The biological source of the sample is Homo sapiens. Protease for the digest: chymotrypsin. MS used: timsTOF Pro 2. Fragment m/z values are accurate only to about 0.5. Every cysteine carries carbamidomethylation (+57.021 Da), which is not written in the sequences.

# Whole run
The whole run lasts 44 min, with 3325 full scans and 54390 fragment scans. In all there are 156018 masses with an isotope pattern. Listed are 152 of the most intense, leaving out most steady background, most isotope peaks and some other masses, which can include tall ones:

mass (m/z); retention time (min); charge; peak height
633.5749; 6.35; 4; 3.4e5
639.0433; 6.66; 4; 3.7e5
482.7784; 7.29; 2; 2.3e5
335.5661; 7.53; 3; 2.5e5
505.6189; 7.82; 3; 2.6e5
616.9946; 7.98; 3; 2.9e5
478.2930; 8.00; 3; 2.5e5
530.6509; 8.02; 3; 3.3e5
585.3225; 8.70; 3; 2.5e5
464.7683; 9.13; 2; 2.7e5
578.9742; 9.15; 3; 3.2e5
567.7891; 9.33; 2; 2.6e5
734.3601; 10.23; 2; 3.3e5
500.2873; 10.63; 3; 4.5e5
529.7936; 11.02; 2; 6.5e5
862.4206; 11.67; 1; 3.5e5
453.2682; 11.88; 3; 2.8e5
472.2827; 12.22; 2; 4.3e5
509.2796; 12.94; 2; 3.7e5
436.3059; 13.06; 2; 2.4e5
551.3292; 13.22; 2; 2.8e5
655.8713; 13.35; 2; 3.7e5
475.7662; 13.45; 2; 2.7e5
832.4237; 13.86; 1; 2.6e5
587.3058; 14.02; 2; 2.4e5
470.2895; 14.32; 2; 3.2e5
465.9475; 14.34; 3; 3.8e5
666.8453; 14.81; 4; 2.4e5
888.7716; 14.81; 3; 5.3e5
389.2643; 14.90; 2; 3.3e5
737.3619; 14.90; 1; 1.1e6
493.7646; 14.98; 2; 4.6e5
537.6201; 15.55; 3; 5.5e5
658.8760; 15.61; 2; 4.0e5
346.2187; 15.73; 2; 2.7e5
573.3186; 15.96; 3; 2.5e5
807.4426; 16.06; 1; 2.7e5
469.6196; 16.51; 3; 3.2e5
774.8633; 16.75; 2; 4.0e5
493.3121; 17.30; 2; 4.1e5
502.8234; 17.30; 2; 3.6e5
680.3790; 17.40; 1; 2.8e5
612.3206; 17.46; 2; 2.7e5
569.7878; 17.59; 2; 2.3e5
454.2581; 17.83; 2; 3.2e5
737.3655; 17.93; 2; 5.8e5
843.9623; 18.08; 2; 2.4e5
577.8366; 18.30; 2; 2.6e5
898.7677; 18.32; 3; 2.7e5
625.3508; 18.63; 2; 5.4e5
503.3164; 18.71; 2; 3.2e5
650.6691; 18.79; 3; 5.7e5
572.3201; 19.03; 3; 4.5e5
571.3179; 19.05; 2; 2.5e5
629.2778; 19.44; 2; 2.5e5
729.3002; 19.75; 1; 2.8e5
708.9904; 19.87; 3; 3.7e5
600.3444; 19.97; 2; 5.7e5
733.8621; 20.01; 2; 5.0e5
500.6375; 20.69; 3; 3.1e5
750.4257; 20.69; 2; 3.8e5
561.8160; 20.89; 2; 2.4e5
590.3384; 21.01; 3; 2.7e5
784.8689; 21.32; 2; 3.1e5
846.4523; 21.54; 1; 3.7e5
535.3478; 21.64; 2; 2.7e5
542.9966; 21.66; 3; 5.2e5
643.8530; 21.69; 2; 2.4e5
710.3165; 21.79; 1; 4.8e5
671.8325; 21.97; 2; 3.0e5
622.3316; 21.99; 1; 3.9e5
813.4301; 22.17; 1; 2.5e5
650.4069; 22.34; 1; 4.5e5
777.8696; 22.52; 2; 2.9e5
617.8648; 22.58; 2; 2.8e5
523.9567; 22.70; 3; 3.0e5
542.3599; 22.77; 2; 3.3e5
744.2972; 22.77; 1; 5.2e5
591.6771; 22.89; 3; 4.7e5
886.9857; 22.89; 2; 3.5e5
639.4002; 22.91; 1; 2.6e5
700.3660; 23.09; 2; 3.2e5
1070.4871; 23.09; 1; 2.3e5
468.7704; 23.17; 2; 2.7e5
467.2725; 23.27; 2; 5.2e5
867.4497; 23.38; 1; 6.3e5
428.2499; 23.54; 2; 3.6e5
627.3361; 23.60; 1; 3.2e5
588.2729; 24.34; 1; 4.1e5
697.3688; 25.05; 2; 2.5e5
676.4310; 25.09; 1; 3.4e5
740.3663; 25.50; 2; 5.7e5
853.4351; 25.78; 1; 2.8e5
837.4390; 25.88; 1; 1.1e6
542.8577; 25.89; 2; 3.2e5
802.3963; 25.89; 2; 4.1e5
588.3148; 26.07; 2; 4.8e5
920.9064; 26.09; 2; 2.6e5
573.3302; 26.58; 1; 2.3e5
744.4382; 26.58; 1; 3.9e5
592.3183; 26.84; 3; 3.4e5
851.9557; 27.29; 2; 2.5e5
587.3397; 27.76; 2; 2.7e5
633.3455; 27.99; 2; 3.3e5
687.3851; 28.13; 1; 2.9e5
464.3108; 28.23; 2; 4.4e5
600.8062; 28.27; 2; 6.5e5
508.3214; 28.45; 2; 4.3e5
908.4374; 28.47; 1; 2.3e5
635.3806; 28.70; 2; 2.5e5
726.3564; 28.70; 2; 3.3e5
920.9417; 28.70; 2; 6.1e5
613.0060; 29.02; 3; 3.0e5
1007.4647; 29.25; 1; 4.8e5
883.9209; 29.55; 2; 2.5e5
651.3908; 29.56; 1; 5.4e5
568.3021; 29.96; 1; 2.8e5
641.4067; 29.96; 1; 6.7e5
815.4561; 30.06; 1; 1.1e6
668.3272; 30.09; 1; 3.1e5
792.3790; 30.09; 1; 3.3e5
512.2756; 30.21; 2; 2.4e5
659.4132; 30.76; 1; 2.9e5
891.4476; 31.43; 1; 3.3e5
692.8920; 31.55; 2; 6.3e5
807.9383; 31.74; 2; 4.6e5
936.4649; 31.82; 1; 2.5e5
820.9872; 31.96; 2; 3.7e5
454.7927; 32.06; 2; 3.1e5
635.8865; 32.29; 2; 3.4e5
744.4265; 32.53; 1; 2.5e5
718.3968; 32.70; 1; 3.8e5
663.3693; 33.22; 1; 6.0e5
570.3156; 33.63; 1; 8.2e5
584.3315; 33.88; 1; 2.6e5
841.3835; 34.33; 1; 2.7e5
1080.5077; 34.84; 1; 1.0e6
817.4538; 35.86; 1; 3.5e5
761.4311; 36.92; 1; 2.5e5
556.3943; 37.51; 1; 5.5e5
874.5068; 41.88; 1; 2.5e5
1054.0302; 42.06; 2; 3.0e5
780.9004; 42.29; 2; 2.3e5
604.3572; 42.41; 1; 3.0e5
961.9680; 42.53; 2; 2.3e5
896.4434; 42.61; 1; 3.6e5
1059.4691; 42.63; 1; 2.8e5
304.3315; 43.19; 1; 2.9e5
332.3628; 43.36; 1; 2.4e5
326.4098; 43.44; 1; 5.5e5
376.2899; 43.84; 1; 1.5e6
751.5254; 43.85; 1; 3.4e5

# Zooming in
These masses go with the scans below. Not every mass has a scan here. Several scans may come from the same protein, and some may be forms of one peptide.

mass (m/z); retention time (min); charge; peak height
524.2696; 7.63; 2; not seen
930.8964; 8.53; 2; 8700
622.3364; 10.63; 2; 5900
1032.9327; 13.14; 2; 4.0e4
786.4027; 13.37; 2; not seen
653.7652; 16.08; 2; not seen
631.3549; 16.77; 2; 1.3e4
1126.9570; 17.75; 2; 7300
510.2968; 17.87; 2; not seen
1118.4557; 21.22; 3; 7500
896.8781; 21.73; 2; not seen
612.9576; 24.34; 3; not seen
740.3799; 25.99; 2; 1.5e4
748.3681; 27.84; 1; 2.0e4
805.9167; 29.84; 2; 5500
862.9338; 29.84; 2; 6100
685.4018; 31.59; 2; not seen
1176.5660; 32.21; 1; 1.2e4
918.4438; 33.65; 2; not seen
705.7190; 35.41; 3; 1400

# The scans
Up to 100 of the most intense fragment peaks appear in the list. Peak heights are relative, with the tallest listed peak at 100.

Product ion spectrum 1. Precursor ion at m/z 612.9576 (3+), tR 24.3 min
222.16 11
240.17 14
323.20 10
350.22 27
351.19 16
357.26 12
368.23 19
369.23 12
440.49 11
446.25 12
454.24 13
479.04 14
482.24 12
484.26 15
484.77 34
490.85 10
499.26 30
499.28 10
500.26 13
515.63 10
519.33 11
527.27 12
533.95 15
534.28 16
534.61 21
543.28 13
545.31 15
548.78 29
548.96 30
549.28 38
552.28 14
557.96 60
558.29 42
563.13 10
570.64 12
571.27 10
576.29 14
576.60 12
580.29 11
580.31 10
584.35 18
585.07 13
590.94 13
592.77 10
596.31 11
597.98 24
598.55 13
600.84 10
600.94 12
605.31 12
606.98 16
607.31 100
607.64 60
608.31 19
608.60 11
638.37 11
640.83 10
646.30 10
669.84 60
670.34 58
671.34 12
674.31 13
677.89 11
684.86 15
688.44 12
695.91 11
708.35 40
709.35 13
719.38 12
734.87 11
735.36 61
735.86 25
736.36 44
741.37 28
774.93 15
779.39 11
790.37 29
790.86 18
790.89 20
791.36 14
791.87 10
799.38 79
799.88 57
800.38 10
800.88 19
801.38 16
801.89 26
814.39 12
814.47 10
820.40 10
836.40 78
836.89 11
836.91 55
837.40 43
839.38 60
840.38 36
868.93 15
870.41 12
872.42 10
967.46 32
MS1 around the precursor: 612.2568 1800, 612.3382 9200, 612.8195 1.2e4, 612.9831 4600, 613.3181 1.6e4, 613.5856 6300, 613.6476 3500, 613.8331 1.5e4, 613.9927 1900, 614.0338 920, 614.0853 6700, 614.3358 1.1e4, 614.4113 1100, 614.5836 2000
Proposed sequence: (pyro)-QKQMIEEKMERDAAF [99%]
Identified fragments: prec-H2O^3+ 607.31 | y13^2+ 799.38 | b14^2+ 836.40 | y12^2+ 735.36 | y7 839.38 | y11^2+ 669.84 | b14^3+ 557.96 | y6 708.35 | y7 13C 840.38 | y8 967.46 | b4 499.26 | y9^2+ 548.96 | b6 741.37 | b3-H2O 350.22 | b3 368.23 | y8^2+ 484.26 | b2 240.17 | y6 13C 709.35 | b7 870.41 | b4-NH3 482.24 | b2-H2O 222.16

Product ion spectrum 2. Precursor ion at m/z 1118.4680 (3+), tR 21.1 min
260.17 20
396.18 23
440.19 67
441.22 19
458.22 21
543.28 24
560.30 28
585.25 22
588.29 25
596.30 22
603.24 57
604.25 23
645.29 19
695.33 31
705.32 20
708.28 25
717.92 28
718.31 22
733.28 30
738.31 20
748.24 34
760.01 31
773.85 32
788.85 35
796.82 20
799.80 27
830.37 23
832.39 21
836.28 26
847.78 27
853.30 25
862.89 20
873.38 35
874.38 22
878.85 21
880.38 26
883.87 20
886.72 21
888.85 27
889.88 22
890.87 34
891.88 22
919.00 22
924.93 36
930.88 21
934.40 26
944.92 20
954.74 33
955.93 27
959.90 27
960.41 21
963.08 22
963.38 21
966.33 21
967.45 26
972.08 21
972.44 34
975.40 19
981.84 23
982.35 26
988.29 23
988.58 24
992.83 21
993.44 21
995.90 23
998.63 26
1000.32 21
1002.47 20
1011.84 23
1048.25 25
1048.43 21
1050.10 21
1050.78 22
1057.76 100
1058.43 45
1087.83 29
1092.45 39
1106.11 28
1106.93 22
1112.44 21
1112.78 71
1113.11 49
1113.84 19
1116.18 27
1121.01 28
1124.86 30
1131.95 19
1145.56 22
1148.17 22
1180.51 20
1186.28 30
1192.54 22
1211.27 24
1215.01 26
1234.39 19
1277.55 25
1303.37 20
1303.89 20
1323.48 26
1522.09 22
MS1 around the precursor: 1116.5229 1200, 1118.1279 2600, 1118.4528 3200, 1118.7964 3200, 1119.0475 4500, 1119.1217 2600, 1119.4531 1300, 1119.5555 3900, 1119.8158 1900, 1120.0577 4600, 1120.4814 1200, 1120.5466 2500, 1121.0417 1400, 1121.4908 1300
Proposed sequence: no reliable match

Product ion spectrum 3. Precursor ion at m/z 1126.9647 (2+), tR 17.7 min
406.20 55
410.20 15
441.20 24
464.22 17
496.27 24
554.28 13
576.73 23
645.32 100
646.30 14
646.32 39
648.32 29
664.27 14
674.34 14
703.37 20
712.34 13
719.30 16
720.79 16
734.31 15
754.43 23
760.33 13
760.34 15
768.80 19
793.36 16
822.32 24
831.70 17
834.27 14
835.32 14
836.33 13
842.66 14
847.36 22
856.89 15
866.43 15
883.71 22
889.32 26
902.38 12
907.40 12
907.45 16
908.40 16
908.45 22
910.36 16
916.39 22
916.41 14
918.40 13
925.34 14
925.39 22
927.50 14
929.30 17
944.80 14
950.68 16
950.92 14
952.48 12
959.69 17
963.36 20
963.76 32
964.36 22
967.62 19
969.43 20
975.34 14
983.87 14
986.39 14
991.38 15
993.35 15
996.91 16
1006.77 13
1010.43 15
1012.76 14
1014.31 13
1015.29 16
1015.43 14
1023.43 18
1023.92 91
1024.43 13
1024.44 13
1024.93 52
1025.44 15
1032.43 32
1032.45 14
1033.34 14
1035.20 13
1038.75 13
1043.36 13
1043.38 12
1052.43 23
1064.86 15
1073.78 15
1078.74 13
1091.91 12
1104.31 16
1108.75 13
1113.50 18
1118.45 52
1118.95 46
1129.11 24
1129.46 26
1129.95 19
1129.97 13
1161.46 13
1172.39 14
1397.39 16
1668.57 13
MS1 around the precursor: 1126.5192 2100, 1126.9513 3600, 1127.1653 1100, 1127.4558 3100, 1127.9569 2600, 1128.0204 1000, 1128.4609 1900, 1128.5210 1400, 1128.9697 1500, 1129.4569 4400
Proposed sequence: GFGGGSEENKEEGGASDPAAAQGM [99%]
Identified fragments: y7 645.32 | b22^2+ 1023.92 | y4 406.20 | prec-H2O^2+ 1118.45 | prec-NH3^2+ 1118.95 | y12 1032.43 | y9 847.36 | b8-H2O 703.37 | b10 963.36 | y8 760.34 | y7 13C 646.30 | y11 975.34 | b9 835.32 | y13 1161.46 | y10 918.40

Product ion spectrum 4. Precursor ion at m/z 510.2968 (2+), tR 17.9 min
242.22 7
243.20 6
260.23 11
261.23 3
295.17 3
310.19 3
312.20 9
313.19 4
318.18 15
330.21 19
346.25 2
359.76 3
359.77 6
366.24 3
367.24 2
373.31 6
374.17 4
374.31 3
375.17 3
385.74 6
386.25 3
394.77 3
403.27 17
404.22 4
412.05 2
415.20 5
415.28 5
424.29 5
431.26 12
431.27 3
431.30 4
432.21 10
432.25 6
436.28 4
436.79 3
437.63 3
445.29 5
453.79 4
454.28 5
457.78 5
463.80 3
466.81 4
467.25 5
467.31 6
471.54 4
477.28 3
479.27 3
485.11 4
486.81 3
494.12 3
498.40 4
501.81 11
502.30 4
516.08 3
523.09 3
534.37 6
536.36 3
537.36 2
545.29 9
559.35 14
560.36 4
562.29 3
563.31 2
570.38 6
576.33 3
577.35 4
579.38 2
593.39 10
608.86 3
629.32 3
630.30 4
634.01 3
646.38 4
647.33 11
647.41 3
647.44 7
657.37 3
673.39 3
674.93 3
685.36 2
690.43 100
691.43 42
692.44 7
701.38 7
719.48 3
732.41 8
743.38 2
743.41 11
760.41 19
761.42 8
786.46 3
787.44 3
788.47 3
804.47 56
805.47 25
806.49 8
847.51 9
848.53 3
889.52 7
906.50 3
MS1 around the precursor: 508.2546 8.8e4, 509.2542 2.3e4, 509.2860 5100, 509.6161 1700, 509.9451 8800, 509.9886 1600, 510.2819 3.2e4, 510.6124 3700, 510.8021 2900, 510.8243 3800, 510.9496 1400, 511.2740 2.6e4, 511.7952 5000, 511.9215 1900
Proposed sequence: SKNPGYIKL [98%]
Identified fragments: y6 690.43 | y7 804.47 | y6 13C 691.43 | y7 13C 805.47 | b7 760.41 | b3 330.21 | y2 260.23 | b7-NH3 743.41 | b6 647.33 | y5 593.39 | b3-H2O 312.20 | b7 13C 761.42 | a7 732.41 | y2-H2O 242.22 | y3 373.31 | b6-NH3 630.30 | y5-NH3 576.33 | y7-NH3 787.44 | y4 536.36 | y6-NH3 673.39 | b6-H2O 629.32

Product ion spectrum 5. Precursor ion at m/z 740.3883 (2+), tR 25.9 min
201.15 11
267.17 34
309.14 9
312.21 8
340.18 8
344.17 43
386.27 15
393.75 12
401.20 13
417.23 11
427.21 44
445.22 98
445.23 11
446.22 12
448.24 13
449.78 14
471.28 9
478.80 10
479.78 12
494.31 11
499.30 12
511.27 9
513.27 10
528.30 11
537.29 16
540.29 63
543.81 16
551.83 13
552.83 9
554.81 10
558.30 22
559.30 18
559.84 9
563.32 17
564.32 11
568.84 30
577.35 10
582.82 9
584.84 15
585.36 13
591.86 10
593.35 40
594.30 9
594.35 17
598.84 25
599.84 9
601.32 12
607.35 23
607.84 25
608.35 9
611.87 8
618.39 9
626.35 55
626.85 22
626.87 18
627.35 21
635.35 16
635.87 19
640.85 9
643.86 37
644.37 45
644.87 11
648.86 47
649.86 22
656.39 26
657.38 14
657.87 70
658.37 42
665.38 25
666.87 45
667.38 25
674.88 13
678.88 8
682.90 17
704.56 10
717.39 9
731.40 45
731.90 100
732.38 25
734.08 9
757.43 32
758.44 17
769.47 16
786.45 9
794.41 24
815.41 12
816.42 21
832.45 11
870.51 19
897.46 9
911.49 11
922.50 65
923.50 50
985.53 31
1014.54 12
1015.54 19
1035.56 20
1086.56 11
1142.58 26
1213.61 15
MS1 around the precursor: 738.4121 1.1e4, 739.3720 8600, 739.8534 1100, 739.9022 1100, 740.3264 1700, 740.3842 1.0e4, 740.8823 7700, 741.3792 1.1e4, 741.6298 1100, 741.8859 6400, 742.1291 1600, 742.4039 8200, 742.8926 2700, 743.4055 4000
Proposed sequence: DLDTIKEKAQATF [99%]
Identified fragments: b4 445.22 | b12^2+ 657.87 | y8 922.50 | b5-H2O 540.29 | y11^2+ 626.35 | prec-H2O^2+ 731.40 | b4-H2O 427.21 | b3 344.17 | y2 267.17 | y10^2+ 568.84 | b10 1142.58 | y6 665.38 | y7 794.41 | b5 558.30 | y9 1035.56 | y12^2+ 682.90 | y5 537.29 | b11 1213.61 | y4-H2O 448.24 | b7 815.41 | b9 1014.54 | a4 417.23 | a2 201.15

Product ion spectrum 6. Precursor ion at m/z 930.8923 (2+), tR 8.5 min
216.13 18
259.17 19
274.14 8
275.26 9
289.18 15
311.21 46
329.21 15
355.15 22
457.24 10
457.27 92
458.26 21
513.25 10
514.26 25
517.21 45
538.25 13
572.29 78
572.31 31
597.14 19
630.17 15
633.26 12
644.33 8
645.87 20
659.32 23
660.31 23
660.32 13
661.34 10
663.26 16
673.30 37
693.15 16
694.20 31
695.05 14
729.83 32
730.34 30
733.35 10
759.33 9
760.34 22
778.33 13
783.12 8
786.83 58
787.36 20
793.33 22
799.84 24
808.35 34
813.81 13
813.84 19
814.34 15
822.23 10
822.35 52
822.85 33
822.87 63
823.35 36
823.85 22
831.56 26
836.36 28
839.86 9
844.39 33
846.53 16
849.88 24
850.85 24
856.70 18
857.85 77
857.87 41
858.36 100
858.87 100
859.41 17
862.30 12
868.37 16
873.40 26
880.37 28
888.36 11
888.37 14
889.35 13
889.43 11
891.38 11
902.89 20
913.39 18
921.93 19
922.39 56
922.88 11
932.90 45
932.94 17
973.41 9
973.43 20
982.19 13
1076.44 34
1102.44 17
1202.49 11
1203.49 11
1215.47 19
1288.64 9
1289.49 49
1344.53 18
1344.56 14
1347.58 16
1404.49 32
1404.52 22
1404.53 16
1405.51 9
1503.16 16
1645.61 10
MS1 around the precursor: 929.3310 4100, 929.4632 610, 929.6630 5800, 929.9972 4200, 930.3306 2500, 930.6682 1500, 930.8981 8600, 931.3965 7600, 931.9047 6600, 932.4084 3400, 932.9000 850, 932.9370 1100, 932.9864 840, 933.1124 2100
Proposed sequence: GGGSEENKEEGGASDPAAAQ [99%]
Identified fragments: y5 457.27 | y6 572.29 | b19^2+ 857.85 | b17^2+ 786.83 | b18^2+ 822.35 | b14 1289.49 | b6 517.21 | y14^2+ 673.30 | y10 844.39 | b15 1404.49 | y8 730.34 | y7 659.32 | y5 13C 458.26 | y9 787.36 | y11 973.43 | b4 259.17 | prec-H2O^2+ 921.93 | y14 1344.53 | y12 1102.44 | y3 289.18 | b9 888.37 | b13 1202.49 | b8 759.33

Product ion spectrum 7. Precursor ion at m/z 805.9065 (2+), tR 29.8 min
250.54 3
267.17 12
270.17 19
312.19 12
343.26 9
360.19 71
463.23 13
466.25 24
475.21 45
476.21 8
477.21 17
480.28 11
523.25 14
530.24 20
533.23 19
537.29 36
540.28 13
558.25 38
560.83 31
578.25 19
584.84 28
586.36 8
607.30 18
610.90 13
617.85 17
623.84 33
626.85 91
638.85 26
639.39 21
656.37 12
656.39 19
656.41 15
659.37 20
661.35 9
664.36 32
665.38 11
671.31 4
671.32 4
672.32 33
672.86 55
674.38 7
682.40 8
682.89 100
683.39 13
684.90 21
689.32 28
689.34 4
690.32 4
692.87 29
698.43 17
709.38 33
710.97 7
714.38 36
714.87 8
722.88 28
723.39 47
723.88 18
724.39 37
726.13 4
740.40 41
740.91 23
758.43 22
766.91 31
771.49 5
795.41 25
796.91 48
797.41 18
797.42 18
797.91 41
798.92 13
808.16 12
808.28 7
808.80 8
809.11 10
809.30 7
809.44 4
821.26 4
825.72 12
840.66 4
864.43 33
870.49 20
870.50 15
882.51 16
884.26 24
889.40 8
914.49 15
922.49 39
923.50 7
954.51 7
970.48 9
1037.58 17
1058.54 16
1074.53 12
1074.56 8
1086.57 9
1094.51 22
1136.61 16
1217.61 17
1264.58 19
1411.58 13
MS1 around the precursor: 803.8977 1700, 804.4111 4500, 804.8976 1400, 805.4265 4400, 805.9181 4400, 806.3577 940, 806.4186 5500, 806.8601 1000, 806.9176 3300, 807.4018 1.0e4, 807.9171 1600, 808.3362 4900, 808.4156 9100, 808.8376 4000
Compared with scan 5, the neutral mass is about 131.04 Da heavier. Recurring here: that scan's y2, y5, y6, y8 and y12^2+. Shifted by that mass, divided by the ion's charge: that scan's b3 to 475.21 (b4 here), b5 to 689.32 (b6 here), b12^2+ to 723.39 (b13^2+ here).
Proposed sequence: MDLDTIKEKAQATF [99%]
Identified fragments: y12^2+ 682.89 | b3 360.19 | b12^2+ 672.86 | prec-H2O^2+ 796.91 | b13^2+ 723.39 | b4 475.21 | y13^2+ 740.40 | y8 922.49 | b5-H2O 558.25 | y5 537.29 | b6 689.32 | y4 466.25 | y10 1136.61 | b9 1074.53 | y2 267.17 | y6 665.38 | a6 661.35 | b4 13C 476.21 | y8 13C 923.50 | b6-H2O 671.31

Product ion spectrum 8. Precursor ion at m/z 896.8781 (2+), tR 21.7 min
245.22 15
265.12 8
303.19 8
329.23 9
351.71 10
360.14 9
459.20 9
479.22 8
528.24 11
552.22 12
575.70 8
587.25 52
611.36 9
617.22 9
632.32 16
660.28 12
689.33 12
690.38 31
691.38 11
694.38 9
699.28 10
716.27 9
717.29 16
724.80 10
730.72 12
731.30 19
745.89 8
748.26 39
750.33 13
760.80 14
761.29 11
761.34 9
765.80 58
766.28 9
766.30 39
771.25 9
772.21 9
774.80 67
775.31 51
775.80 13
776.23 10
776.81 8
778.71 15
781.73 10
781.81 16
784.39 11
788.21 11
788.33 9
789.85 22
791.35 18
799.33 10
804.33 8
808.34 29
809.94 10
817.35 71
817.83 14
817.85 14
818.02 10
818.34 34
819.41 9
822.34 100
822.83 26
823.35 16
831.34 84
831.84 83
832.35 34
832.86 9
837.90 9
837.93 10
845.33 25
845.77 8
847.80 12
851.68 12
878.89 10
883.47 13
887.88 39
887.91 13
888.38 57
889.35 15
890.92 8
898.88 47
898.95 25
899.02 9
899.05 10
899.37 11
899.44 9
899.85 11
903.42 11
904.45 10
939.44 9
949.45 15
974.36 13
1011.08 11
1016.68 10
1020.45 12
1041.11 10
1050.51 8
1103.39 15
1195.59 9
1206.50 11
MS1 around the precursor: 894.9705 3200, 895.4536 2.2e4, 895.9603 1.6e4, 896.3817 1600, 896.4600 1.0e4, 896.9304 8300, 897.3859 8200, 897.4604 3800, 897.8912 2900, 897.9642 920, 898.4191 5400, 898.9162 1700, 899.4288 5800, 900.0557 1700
Proposed sequence: VDEDQEEEEDKDSIL [99%]
Identified fragments: b14^2+ 831.34 | b13^2+ 774.80 | b5 587.25 | prec-H2O^2+ 887.88 | y6 690.38 | b7 845.33 | y2 245.22 | b9 1103.39 | b8 974.36 | y10 1206.50 | y6 13C 691.38 | b6-NH3 699.28 | b6 716.27 | b4 459.20

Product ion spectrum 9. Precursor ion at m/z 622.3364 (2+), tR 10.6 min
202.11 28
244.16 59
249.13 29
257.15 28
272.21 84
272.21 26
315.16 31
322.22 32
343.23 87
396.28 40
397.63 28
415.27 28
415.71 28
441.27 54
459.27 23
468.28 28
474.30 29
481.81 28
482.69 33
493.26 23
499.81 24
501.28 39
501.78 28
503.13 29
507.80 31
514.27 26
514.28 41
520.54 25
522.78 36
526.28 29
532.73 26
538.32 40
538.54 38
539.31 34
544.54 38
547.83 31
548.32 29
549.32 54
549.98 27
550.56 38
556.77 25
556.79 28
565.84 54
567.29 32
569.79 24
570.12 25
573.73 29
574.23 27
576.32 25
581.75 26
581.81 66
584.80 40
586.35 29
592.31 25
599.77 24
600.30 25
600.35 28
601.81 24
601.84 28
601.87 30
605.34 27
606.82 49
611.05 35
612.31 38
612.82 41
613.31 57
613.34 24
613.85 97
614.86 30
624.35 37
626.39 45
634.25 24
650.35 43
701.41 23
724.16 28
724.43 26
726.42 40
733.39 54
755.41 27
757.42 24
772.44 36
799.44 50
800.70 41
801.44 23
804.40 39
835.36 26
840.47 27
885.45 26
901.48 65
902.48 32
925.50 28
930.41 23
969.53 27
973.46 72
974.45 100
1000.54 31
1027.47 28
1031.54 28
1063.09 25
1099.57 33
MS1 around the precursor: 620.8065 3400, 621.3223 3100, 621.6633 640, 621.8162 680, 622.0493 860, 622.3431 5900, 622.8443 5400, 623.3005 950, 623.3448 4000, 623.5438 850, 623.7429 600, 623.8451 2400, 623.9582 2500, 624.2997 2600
Proposed sequence: TAAVEAKQVAQQ [85%]
Identified fragments: b4 343.23 | y8 901.48 | b3 244.16 | prec-H2O^2+ 613.31 | b8 799.44 | y7 772.44 | y8 13C 902.48 | y9 1000.54 | y2-H2O 257.15 | y7-NH3 755.41 | b10 969.53 | y6 701.41

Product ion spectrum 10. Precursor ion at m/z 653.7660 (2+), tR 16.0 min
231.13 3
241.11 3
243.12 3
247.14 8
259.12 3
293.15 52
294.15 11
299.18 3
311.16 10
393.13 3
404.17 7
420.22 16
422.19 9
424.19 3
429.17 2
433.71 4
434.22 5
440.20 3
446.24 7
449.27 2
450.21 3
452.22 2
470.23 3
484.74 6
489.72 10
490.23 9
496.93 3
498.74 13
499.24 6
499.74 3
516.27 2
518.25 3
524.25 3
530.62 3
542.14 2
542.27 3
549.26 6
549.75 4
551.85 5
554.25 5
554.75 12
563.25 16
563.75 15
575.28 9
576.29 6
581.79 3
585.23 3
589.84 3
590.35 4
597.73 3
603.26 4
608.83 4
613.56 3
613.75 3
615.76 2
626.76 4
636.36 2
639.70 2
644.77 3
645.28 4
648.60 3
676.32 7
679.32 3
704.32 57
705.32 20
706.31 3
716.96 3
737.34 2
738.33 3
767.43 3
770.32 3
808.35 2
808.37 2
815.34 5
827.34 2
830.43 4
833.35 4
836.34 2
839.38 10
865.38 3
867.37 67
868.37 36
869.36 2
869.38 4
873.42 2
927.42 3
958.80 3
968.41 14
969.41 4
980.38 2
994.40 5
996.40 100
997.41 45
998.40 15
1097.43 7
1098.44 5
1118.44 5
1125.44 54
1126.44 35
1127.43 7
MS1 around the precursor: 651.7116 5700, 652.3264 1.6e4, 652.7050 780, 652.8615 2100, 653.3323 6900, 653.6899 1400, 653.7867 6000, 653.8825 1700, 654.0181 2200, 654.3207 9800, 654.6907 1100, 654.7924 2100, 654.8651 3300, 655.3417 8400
Proposed sequence: GMTREEYEEY [99%]
Identified fragments: b8 996.40 | b7 867.37 | b6 704.32 | b9 1125.44 | y2-H2O 293.15 | b8 13C 997.41 | b7 13C 868.37 | b9 13C 1126.44 | b6 13C 705.32 | b9^2+ 563.25 | a8 968.41 | b8^2+ 498.74 | a7 839.38 | b8-H2O^2+ 489.72 | y2 311.16 | y3-H2O 422.19 | b5 575.28 | b4 446.24 | y8 1118.44 | y4 603.26 | y3 440.20 | y4-H2O 585.23 | b4-NH3 429.17

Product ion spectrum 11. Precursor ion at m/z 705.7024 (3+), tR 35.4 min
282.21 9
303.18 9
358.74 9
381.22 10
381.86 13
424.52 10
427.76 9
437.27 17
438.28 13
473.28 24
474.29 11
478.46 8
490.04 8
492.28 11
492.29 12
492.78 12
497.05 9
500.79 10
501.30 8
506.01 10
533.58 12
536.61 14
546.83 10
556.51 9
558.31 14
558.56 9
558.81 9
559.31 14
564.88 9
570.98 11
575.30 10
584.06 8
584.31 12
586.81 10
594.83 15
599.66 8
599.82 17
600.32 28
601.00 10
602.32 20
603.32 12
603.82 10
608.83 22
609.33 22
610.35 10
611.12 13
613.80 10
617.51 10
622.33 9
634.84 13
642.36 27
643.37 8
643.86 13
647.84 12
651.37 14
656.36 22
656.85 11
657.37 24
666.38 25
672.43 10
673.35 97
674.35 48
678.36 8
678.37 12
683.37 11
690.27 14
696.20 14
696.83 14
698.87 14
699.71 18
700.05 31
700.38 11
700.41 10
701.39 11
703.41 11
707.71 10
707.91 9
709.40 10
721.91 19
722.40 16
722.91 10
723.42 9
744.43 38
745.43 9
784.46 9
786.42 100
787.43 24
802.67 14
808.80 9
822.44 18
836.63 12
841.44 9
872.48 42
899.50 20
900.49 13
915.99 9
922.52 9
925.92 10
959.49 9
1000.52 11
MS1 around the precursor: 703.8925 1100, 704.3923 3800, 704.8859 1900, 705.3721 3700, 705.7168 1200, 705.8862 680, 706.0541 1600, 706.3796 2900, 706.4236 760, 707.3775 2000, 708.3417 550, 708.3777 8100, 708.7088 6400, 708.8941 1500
Proposed sequence: FNRIGGVQQDTILAEGLHF [99%]
Identified fragments: y7 786.42 | y6 673.35 | y6 13C 674.35 | b8 872.48 | b7 744.43 | prec-H2O^3+ 700.05 | y4 473.28 | y7 13C 787.43 | b11^2+ 608.83 | y8 899.50 | y5 602.32 | b13^2+ 721.91 | y10^2+ or b10^2+ 558.31 | y8 13C 900.49 | y5-H2O 584.31 | y4 13C 474.29 | y9 or b9 1000.52 | b9^2+ or y9^2+ 500.79 | y2 303.18 | y11^2+ 622.33 | b7 13C 745.43

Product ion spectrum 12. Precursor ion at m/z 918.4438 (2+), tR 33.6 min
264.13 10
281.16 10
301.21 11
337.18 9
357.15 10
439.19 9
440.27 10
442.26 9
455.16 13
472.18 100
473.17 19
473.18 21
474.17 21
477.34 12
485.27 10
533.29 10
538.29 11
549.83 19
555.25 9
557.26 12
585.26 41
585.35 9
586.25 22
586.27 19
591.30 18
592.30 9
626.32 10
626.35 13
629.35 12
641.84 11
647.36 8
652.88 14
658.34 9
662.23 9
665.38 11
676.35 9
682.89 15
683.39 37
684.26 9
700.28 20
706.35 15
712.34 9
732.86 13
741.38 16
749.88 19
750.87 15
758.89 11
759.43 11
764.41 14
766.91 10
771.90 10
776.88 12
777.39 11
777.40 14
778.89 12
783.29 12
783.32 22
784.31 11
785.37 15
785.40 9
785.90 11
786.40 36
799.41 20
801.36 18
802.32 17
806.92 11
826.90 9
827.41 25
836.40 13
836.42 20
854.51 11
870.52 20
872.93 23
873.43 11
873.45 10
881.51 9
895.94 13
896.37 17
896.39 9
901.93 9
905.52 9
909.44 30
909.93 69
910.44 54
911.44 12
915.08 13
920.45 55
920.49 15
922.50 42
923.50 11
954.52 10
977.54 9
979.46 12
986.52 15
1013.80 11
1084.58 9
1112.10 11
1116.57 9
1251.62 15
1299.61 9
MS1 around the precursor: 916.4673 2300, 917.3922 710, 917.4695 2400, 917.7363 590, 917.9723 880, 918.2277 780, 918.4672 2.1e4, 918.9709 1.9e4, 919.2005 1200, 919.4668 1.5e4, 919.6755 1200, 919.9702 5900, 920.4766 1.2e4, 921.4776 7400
Against scan 7, the neutral mass is about 225.07 Da heavier. Recurring here: that scan's y6, y8 and y12^2+. Shifted by that mass: scan 7's b3 to 585.26 (b5 here), b4 to 700.28 (b6 here), b9 to 1299.61 (b11 here).
Proposed sequence: (pyro)-QNMDLDTIKEKAQATF [99%]
Identified fragments: b4 472.18 | prec-H2O^2+ 909.93 | y8 922.50 | b5 585.26 | b7-H2O 783.32 | b6 700.28 | b4 13C 473.17 | b7 801.36 | b8-H2O 896.37 | y11 1251.62 | y12^2+ 682.89 | y7-NH3 777.40 | b4-NH3 455.16 | y11^2+ 626.35 | a5 557.26 | y8 13C 923.50 | y6 665.38 | b3 357.15 | b11 1299.61 | y8-NH3 905.52 | y6-H2O 647.36

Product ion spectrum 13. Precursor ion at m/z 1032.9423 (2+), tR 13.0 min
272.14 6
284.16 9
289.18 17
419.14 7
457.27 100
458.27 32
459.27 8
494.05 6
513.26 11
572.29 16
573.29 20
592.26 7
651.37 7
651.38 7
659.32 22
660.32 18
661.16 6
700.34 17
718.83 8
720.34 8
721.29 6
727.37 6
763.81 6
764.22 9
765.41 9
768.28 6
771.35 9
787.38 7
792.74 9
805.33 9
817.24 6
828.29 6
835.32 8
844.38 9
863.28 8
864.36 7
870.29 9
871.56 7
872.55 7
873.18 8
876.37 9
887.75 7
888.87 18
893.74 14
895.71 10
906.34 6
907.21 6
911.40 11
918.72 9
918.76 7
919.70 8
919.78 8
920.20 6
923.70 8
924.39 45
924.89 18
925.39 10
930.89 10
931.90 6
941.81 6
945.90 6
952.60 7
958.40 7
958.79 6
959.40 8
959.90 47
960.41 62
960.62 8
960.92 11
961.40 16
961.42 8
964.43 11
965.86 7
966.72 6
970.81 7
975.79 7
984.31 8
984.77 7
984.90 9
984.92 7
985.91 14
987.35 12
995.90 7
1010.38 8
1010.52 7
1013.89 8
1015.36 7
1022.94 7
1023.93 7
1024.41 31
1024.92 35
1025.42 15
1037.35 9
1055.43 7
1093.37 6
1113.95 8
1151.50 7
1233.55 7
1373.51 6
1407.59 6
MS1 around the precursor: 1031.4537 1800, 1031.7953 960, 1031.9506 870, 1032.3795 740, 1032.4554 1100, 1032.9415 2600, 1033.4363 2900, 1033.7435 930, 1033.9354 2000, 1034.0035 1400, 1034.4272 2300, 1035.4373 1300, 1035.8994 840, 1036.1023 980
Compared with scan 3, the neutral mass is about 188.04 Da lighter. Shared peaks include that scan's b9. Shifted by that mass: scan 3's y7 to 457.27 (y5 here), y8 to 572.29 (y6 here), y9 to 659.32 (y7 here), y11 to 787.38 (y9 here), y12 to 844.38 (y10 here).
Proposed sequence: GFGGGSEENKEEGGASDPAAAQ [99%]
Identified fragments: y5 457.27 | b21^2+ 959.90 | b20^2+ 924.39 | prec-NH3^2+ 1024.92 | y5 13C 458.27 | prec-H2O^2+ 1024.41 | y7 659.32 | b19^2+ 888.87 | y3 289.18 | y6 572.29 | y20^2+ 930.89 | y10 844.38 | b9 835.32 | y9 787.38 | b7 592.26 | y3-NH3 272.14 | b9-H2O 817.24

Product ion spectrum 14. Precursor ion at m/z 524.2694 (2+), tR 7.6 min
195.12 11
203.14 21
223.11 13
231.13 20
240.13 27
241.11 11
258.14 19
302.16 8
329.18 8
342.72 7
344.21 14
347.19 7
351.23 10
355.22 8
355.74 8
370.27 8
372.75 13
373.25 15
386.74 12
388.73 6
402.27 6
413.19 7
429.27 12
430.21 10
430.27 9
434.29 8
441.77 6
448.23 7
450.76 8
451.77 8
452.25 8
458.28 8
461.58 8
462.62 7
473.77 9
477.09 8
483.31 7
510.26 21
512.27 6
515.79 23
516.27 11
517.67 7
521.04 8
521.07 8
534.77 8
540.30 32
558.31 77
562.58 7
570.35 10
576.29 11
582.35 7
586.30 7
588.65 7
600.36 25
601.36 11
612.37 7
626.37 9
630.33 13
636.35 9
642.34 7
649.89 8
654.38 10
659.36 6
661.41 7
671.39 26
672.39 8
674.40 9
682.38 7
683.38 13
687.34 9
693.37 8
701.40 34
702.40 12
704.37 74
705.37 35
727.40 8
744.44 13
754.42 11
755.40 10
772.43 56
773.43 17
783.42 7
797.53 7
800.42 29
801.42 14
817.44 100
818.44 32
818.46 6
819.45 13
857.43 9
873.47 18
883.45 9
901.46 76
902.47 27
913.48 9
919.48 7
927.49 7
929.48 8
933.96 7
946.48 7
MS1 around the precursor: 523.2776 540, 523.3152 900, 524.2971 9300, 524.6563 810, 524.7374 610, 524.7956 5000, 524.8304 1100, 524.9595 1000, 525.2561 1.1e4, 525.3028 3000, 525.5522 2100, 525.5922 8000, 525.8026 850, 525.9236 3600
Proposed sequence: TEIKQTAEQ [99%]
Identified fragments: y7 817.44 | b8 901.46 | y6 704.37 | b7 772.43 | y6 13C 705.37 | b6 701.40 | y7 13C 818.44 | y7-NH3 800.42 | b8 13C 902.47 | b5 600.36 | a2 203.14 | b2 231.13 | y2-H2O 258.14 | b7 13C 773.43 | b3 344.21 | y7-NH3 13C 801.42 | b6-H2O 683.38 | b6 13C 702.40 | y5 576.29 | b7-H2O 754.42 | b5 13C 601.36 | y8^2+ 473.77 | y6-NH3 687.34 | b8-H2O 883.45 | y8-NH3 929.48 | y3-H2O 329.18 | y4 448.23 | b5-H2O 582.35 | y3 347.19 | y8 946.48

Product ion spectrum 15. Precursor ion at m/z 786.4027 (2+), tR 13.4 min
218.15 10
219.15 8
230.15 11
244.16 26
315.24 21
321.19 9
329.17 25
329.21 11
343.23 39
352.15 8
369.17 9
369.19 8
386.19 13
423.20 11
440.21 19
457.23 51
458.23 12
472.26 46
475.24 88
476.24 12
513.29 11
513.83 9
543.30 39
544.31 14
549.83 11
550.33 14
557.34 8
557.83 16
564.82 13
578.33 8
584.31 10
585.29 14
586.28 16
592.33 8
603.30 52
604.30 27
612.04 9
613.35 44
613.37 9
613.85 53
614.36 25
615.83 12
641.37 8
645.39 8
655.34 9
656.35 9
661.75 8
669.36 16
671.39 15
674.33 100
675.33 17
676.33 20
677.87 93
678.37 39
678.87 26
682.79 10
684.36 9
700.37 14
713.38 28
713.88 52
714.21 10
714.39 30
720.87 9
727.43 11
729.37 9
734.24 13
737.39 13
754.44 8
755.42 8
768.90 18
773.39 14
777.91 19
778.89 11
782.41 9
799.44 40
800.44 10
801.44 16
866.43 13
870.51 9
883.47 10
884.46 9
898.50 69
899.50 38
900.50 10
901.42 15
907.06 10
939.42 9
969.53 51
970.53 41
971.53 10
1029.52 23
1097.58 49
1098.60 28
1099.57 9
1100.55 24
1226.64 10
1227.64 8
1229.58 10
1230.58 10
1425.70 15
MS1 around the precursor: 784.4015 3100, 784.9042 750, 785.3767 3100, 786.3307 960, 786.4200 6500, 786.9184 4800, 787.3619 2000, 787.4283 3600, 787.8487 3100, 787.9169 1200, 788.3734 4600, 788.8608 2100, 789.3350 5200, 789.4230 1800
Compared with scan 9, the neutral mass is about 328.13 Da heavier. The peaks in common include scan 9's b3, b4, b8 and b10. Shifted by that mass: scan 9's y6 to 1029.52 (y9 here), y7 to 1100.55 (y10 here), y8 to 1229.58 (y11 here).
Proposed sequence: TAAVEAKQVAQQEAQ [99%]
Identified fragments: y6 674.33 | b13^2+ 677.87 | y4 475.24 | b9 898.50 | y5 603.30 | y4-H2O 457.23 | b10 969.53 | b11 1097.58 | b5 472.26 | b12^2+ 613.35 | b8 799.44 | b4 343.23 | b6 543.30 | b9 13C 899.50 | b11 13C 1098.60 | y5 13C 604.30 | b3 244.16 | y3-H2O 329.17 | y10 1100.55 | y9 1029.52 | a4 315.24 | y6 13C 675.33 | y5-NH3 586.28 | b7 671.39 | b14 1425.70 | y8 901.42 | y13^2+ 700.37 | b6 13C 544.31 | y7 773.39 | y5-H2O 585.29 | y4 13C 476.24 | y8-H2O 883.47 | y11 1229.58 | y2 218.15 | b8 13C 800.44 | y11 13C 1230.58 | b8-NH3 782.41

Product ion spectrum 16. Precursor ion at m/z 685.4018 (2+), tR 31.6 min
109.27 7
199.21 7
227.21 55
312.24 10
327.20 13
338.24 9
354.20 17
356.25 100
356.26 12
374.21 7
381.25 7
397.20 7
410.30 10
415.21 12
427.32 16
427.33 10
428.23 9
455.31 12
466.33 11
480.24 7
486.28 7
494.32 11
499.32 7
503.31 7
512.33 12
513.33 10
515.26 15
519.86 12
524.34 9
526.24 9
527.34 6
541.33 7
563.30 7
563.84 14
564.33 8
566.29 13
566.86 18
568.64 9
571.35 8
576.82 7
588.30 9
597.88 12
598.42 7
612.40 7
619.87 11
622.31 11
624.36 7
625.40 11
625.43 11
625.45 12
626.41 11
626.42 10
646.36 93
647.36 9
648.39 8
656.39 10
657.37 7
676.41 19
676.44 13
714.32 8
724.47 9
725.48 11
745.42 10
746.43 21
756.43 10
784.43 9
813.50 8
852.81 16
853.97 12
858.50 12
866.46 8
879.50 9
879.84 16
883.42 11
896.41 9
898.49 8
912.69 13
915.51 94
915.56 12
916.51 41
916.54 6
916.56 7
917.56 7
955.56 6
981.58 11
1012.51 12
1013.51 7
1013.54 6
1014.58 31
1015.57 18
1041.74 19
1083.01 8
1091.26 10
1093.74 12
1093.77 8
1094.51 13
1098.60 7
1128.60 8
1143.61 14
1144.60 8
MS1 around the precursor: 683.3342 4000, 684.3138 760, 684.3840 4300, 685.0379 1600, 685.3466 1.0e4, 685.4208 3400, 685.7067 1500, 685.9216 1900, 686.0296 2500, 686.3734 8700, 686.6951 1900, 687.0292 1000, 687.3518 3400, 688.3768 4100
Proposed sequence: LLEVGIVKEEQL [99%]
Identified fragments: b3 356.25 | y8 915.51 | y5 646.36 | b2 227.21 | y9 1014.58 | prec-H2O^2+ 676.41 | y9 13C 1015.57 | a4 427.32 | y10 1143.61 | b6 625.45 | b4 455.31 | b5 512.33 | y7 858.50 | b5-H2O 494.32 | b9 981.58 | y6 745.42 | y5 13C 647.36 | b7 724.47 | b3-H2O 338.24 | y10 13C 1144.60 | y8-NH3 898.49 | y10-H2O^2+ 563.30 | a2 199.21

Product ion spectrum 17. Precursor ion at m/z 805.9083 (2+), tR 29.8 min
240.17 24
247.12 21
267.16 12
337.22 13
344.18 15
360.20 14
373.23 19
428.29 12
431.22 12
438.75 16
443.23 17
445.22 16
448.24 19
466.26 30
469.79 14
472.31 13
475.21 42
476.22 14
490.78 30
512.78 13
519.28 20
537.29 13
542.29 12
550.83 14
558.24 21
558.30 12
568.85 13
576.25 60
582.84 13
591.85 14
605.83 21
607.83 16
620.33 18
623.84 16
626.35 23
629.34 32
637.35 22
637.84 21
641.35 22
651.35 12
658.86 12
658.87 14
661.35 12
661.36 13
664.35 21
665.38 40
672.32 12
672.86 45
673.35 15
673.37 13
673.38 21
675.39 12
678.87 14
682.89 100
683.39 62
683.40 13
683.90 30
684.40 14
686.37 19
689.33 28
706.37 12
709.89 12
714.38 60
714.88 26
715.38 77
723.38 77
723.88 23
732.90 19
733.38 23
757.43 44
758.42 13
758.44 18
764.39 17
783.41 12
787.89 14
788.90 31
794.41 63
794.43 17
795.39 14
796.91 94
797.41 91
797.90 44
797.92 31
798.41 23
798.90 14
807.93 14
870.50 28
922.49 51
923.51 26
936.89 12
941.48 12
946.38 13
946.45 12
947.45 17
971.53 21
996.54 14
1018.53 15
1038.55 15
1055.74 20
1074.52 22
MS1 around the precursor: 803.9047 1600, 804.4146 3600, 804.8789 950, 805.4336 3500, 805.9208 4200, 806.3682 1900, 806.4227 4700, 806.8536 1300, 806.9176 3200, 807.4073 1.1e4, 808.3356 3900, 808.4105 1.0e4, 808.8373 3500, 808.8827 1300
Same precursor as scan 7 and at about the same time. Shared peaks include scan 7's b12^2+, b13^2+, y2, y4, y5, y6, y8 and y12^2+.
Proposed sequence: MDLDTIKEKAQATF [99%]
Identified fragments: y12^2+ 682.89 | prec-H2O^2+ 796.91 | b13^2+ 723.38 | y7 794.41 | b5 576.25 | y8 922.49 | b12^2+ 672.86 | b4 475.21 | y6 665.38 | y4 466.26 | b6 689.33 | y8 13C 923.51 | b9 1074.52 | b5-H2O 558.24 | b2 247.12 | y5-H2O 519.28 | y4-H2O 448.24 | y9-NH3 1018.53 | b3 360.20 | b4 13C 476.22 | y5 537.29 | a6 661.36 | b8 946.38 | y2 267.16

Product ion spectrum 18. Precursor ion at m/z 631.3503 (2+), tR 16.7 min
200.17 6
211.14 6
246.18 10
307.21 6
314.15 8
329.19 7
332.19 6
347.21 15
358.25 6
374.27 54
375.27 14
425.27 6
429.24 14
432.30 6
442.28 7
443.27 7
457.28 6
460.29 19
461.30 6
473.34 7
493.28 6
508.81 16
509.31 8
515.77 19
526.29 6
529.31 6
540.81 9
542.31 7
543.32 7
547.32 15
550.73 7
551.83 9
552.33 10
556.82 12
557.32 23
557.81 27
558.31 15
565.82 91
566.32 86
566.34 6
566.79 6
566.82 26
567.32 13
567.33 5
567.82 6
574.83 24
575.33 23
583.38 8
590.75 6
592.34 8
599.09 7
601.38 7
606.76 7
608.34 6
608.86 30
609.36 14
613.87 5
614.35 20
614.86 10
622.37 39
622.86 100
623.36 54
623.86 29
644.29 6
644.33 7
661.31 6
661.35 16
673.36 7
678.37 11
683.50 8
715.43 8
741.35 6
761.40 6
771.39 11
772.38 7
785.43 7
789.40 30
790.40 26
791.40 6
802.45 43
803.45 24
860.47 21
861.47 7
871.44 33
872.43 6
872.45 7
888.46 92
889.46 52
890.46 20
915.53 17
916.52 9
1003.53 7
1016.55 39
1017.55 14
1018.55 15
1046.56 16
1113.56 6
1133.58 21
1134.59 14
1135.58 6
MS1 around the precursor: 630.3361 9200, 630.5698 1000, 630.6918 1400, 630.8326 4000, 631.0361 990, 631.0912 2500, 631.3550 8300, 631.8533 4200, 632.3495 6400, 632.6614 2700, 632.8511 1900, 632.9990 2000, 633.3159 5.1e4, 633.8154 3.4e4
Proposed sequence: KSMISNQVKNL [99%]
Identified fragments: b8 888.46 | b10^2+ 565.82 | y3 374.27 | b8 13C 889.46 | y7 802.45 | prec-H2O^2+ 622.37 | b9 1016.55 | b8-NH3 871.44 | b7 789.40 | y7 13C 803.45 | a8 860.47 | y10 1133.58 | b4 460.29 | y8 915.53 | y9 1046.56 | b6 661.35 | b9^2+ 508.81 | b3 347.21 | b5 547.32 | y3 13C 375.27 | b9 13C 1017.55 | y10 13C 1134.59 | b7-H2O 771.39 | y2 246.18 | y8 13C 916.52 | y5-H2O 583.38 | y6 715.43 | b3-H2O 329.19 | y4 473.34 | y7-NH3 785.43 | y5 601.38 | b6-NH3 644.33 | b4-H2O 442.28 | b8-NH3 13C 872.43 | b10-NH3 1113.56 | a4 432.30 | b4 13C 461.30 | y6^2+ 358.25 | b5-H2O 529.31 | a7 761.40

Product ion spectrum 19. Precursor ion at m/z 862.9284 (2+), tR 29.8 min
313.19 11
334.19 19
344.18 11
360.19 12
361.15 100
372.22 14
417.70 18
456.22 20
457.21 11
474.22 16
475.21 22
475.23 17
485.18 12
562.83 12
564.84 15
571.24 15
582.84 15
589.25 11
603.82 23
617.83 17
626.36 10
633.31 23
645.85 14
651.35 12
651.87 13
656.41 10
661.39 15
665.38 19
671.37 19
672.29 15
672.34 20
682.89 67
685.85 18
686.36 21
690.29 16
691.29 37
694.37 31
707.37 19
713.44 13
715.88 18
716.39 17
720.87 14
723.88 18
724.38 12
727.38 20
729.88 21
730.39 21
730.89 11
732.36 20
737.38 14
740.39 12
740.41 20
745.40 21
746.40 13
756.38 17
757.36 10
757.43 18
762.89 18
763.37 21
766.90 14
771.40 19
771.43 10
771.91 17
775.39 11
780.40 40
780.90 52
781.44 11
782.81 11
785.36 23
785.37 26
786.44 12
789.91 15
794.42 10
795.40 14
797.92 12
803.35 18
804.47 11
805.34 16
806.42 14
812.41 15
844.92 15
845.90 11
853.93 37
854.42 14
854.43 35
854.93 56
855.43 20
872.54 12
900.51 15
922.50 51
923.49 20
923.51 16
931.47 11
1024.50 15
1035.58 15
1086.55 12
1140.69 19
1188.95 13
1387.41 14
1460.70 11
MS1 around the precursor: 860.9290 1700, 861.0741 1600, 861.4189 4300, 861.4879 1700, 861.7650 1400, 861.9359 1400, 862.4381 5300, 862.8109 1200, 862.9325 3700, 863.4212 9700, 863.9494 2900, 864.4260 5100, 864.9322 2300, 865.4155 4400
Against scan 17, the neutral mass is about 114.04 Da heavier. The two peak together, so the shorter may have broken off the longer in the ion source. Recurring here: that scan's y6, y7, y8 and y12^2+. Shifted by that mass: that scan's b2 to 361.15 (b3 here), b3 to 474.22 (b4 here), b4 to 589.25 (b5 here), b5 to 690.29 (b6 here), b6 to 803.35 (b7 here).
Proposed sequence: NMDLDTIKEKAQATF [99%]
Identified fragments: b3 361.15 | y12^2+ 682.89 | y8 922.50 | b14^2+ 780.40 | prec-H2O^2+ 853.93 | b12^2+ 694.37 | b7-H2O 785.37 | b4-H2O 456.22 | b6-H2O 672.34 | y8 13C 923.49 | y6 665.38 | b7 803.35 | b4 474.22 | b6 690.29 | b5-H2O 571.24 | y9 1035.58 | b7-H2O 13C 786.44 | b3-NH3 344.18 | b5 589.25 | b7 13C 804.47 | b8 931.47 | y7 794.42

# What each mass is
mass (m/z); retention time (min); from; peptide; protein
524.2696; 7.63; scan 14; TEIKQTAEQ; CPLX4
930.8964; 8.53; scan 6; GGGSEENKEEGGASDPAAAQ; CPLX4
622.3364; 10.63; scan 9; TAAVEAKQVAQQ; PHB2
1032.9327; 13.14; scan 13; GFGGGSEENKEEGGASDPAAAQ; CPLX4
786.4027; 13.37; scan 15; TAAVEAKQVAQQEAQ; PHB2
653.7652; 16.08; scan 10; GMTREEYEEY; CPLX4
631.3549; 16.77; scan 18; KSMISNQVKNL; CPLX4
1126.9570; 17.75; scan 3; GFGGGSEENKEEGGASDPAAAQGM; CPLX4
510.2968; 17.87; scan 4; SKNPGYIKL; PHB2
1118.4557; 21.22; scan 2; unknown; -
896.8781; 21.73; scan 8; VDEDQEEEEDKDSIL; CPLX4
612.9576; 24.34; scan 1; (pyro)-QKQMIEEKMERDAAF; CPLX4
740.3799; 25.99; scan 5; DLDTIKEKAQATF; CPLX4
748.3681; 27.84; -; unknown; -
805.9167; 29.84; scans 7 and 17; MDLDTIKEKAQATF; CPLX4
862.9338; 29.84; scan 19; NMDLDTIKEKAQATF; CPLX4
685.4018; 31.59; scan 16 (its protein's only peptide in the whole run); LLEVGIVKEEQL; EIF1B (rests on one peptide)
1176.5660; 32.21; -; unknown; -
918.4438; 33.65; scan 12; (pyro)-QNMDLDTIKEKAQATF; CPLX4
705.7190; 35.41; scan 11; FNRIGGVQQDTILAEGLHF; PHB2

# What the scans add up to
- Scans 1, 3, 5, 6, 7, 8, 10, 12, 13, 14, 17, 18 and 19: 12 peptides of Complexin-4 (CPLX4, Q7Z7G2). These scans cover residues 6-63, 110-124 and 131-155 of its 160 residues.
- Scans 4, 9, 11 and 15: 4 peptides of Prohibitin-2 (PHB2, Q99623). These scans cover residues 52-70, 194-208 and 243-251 of its 299 residues.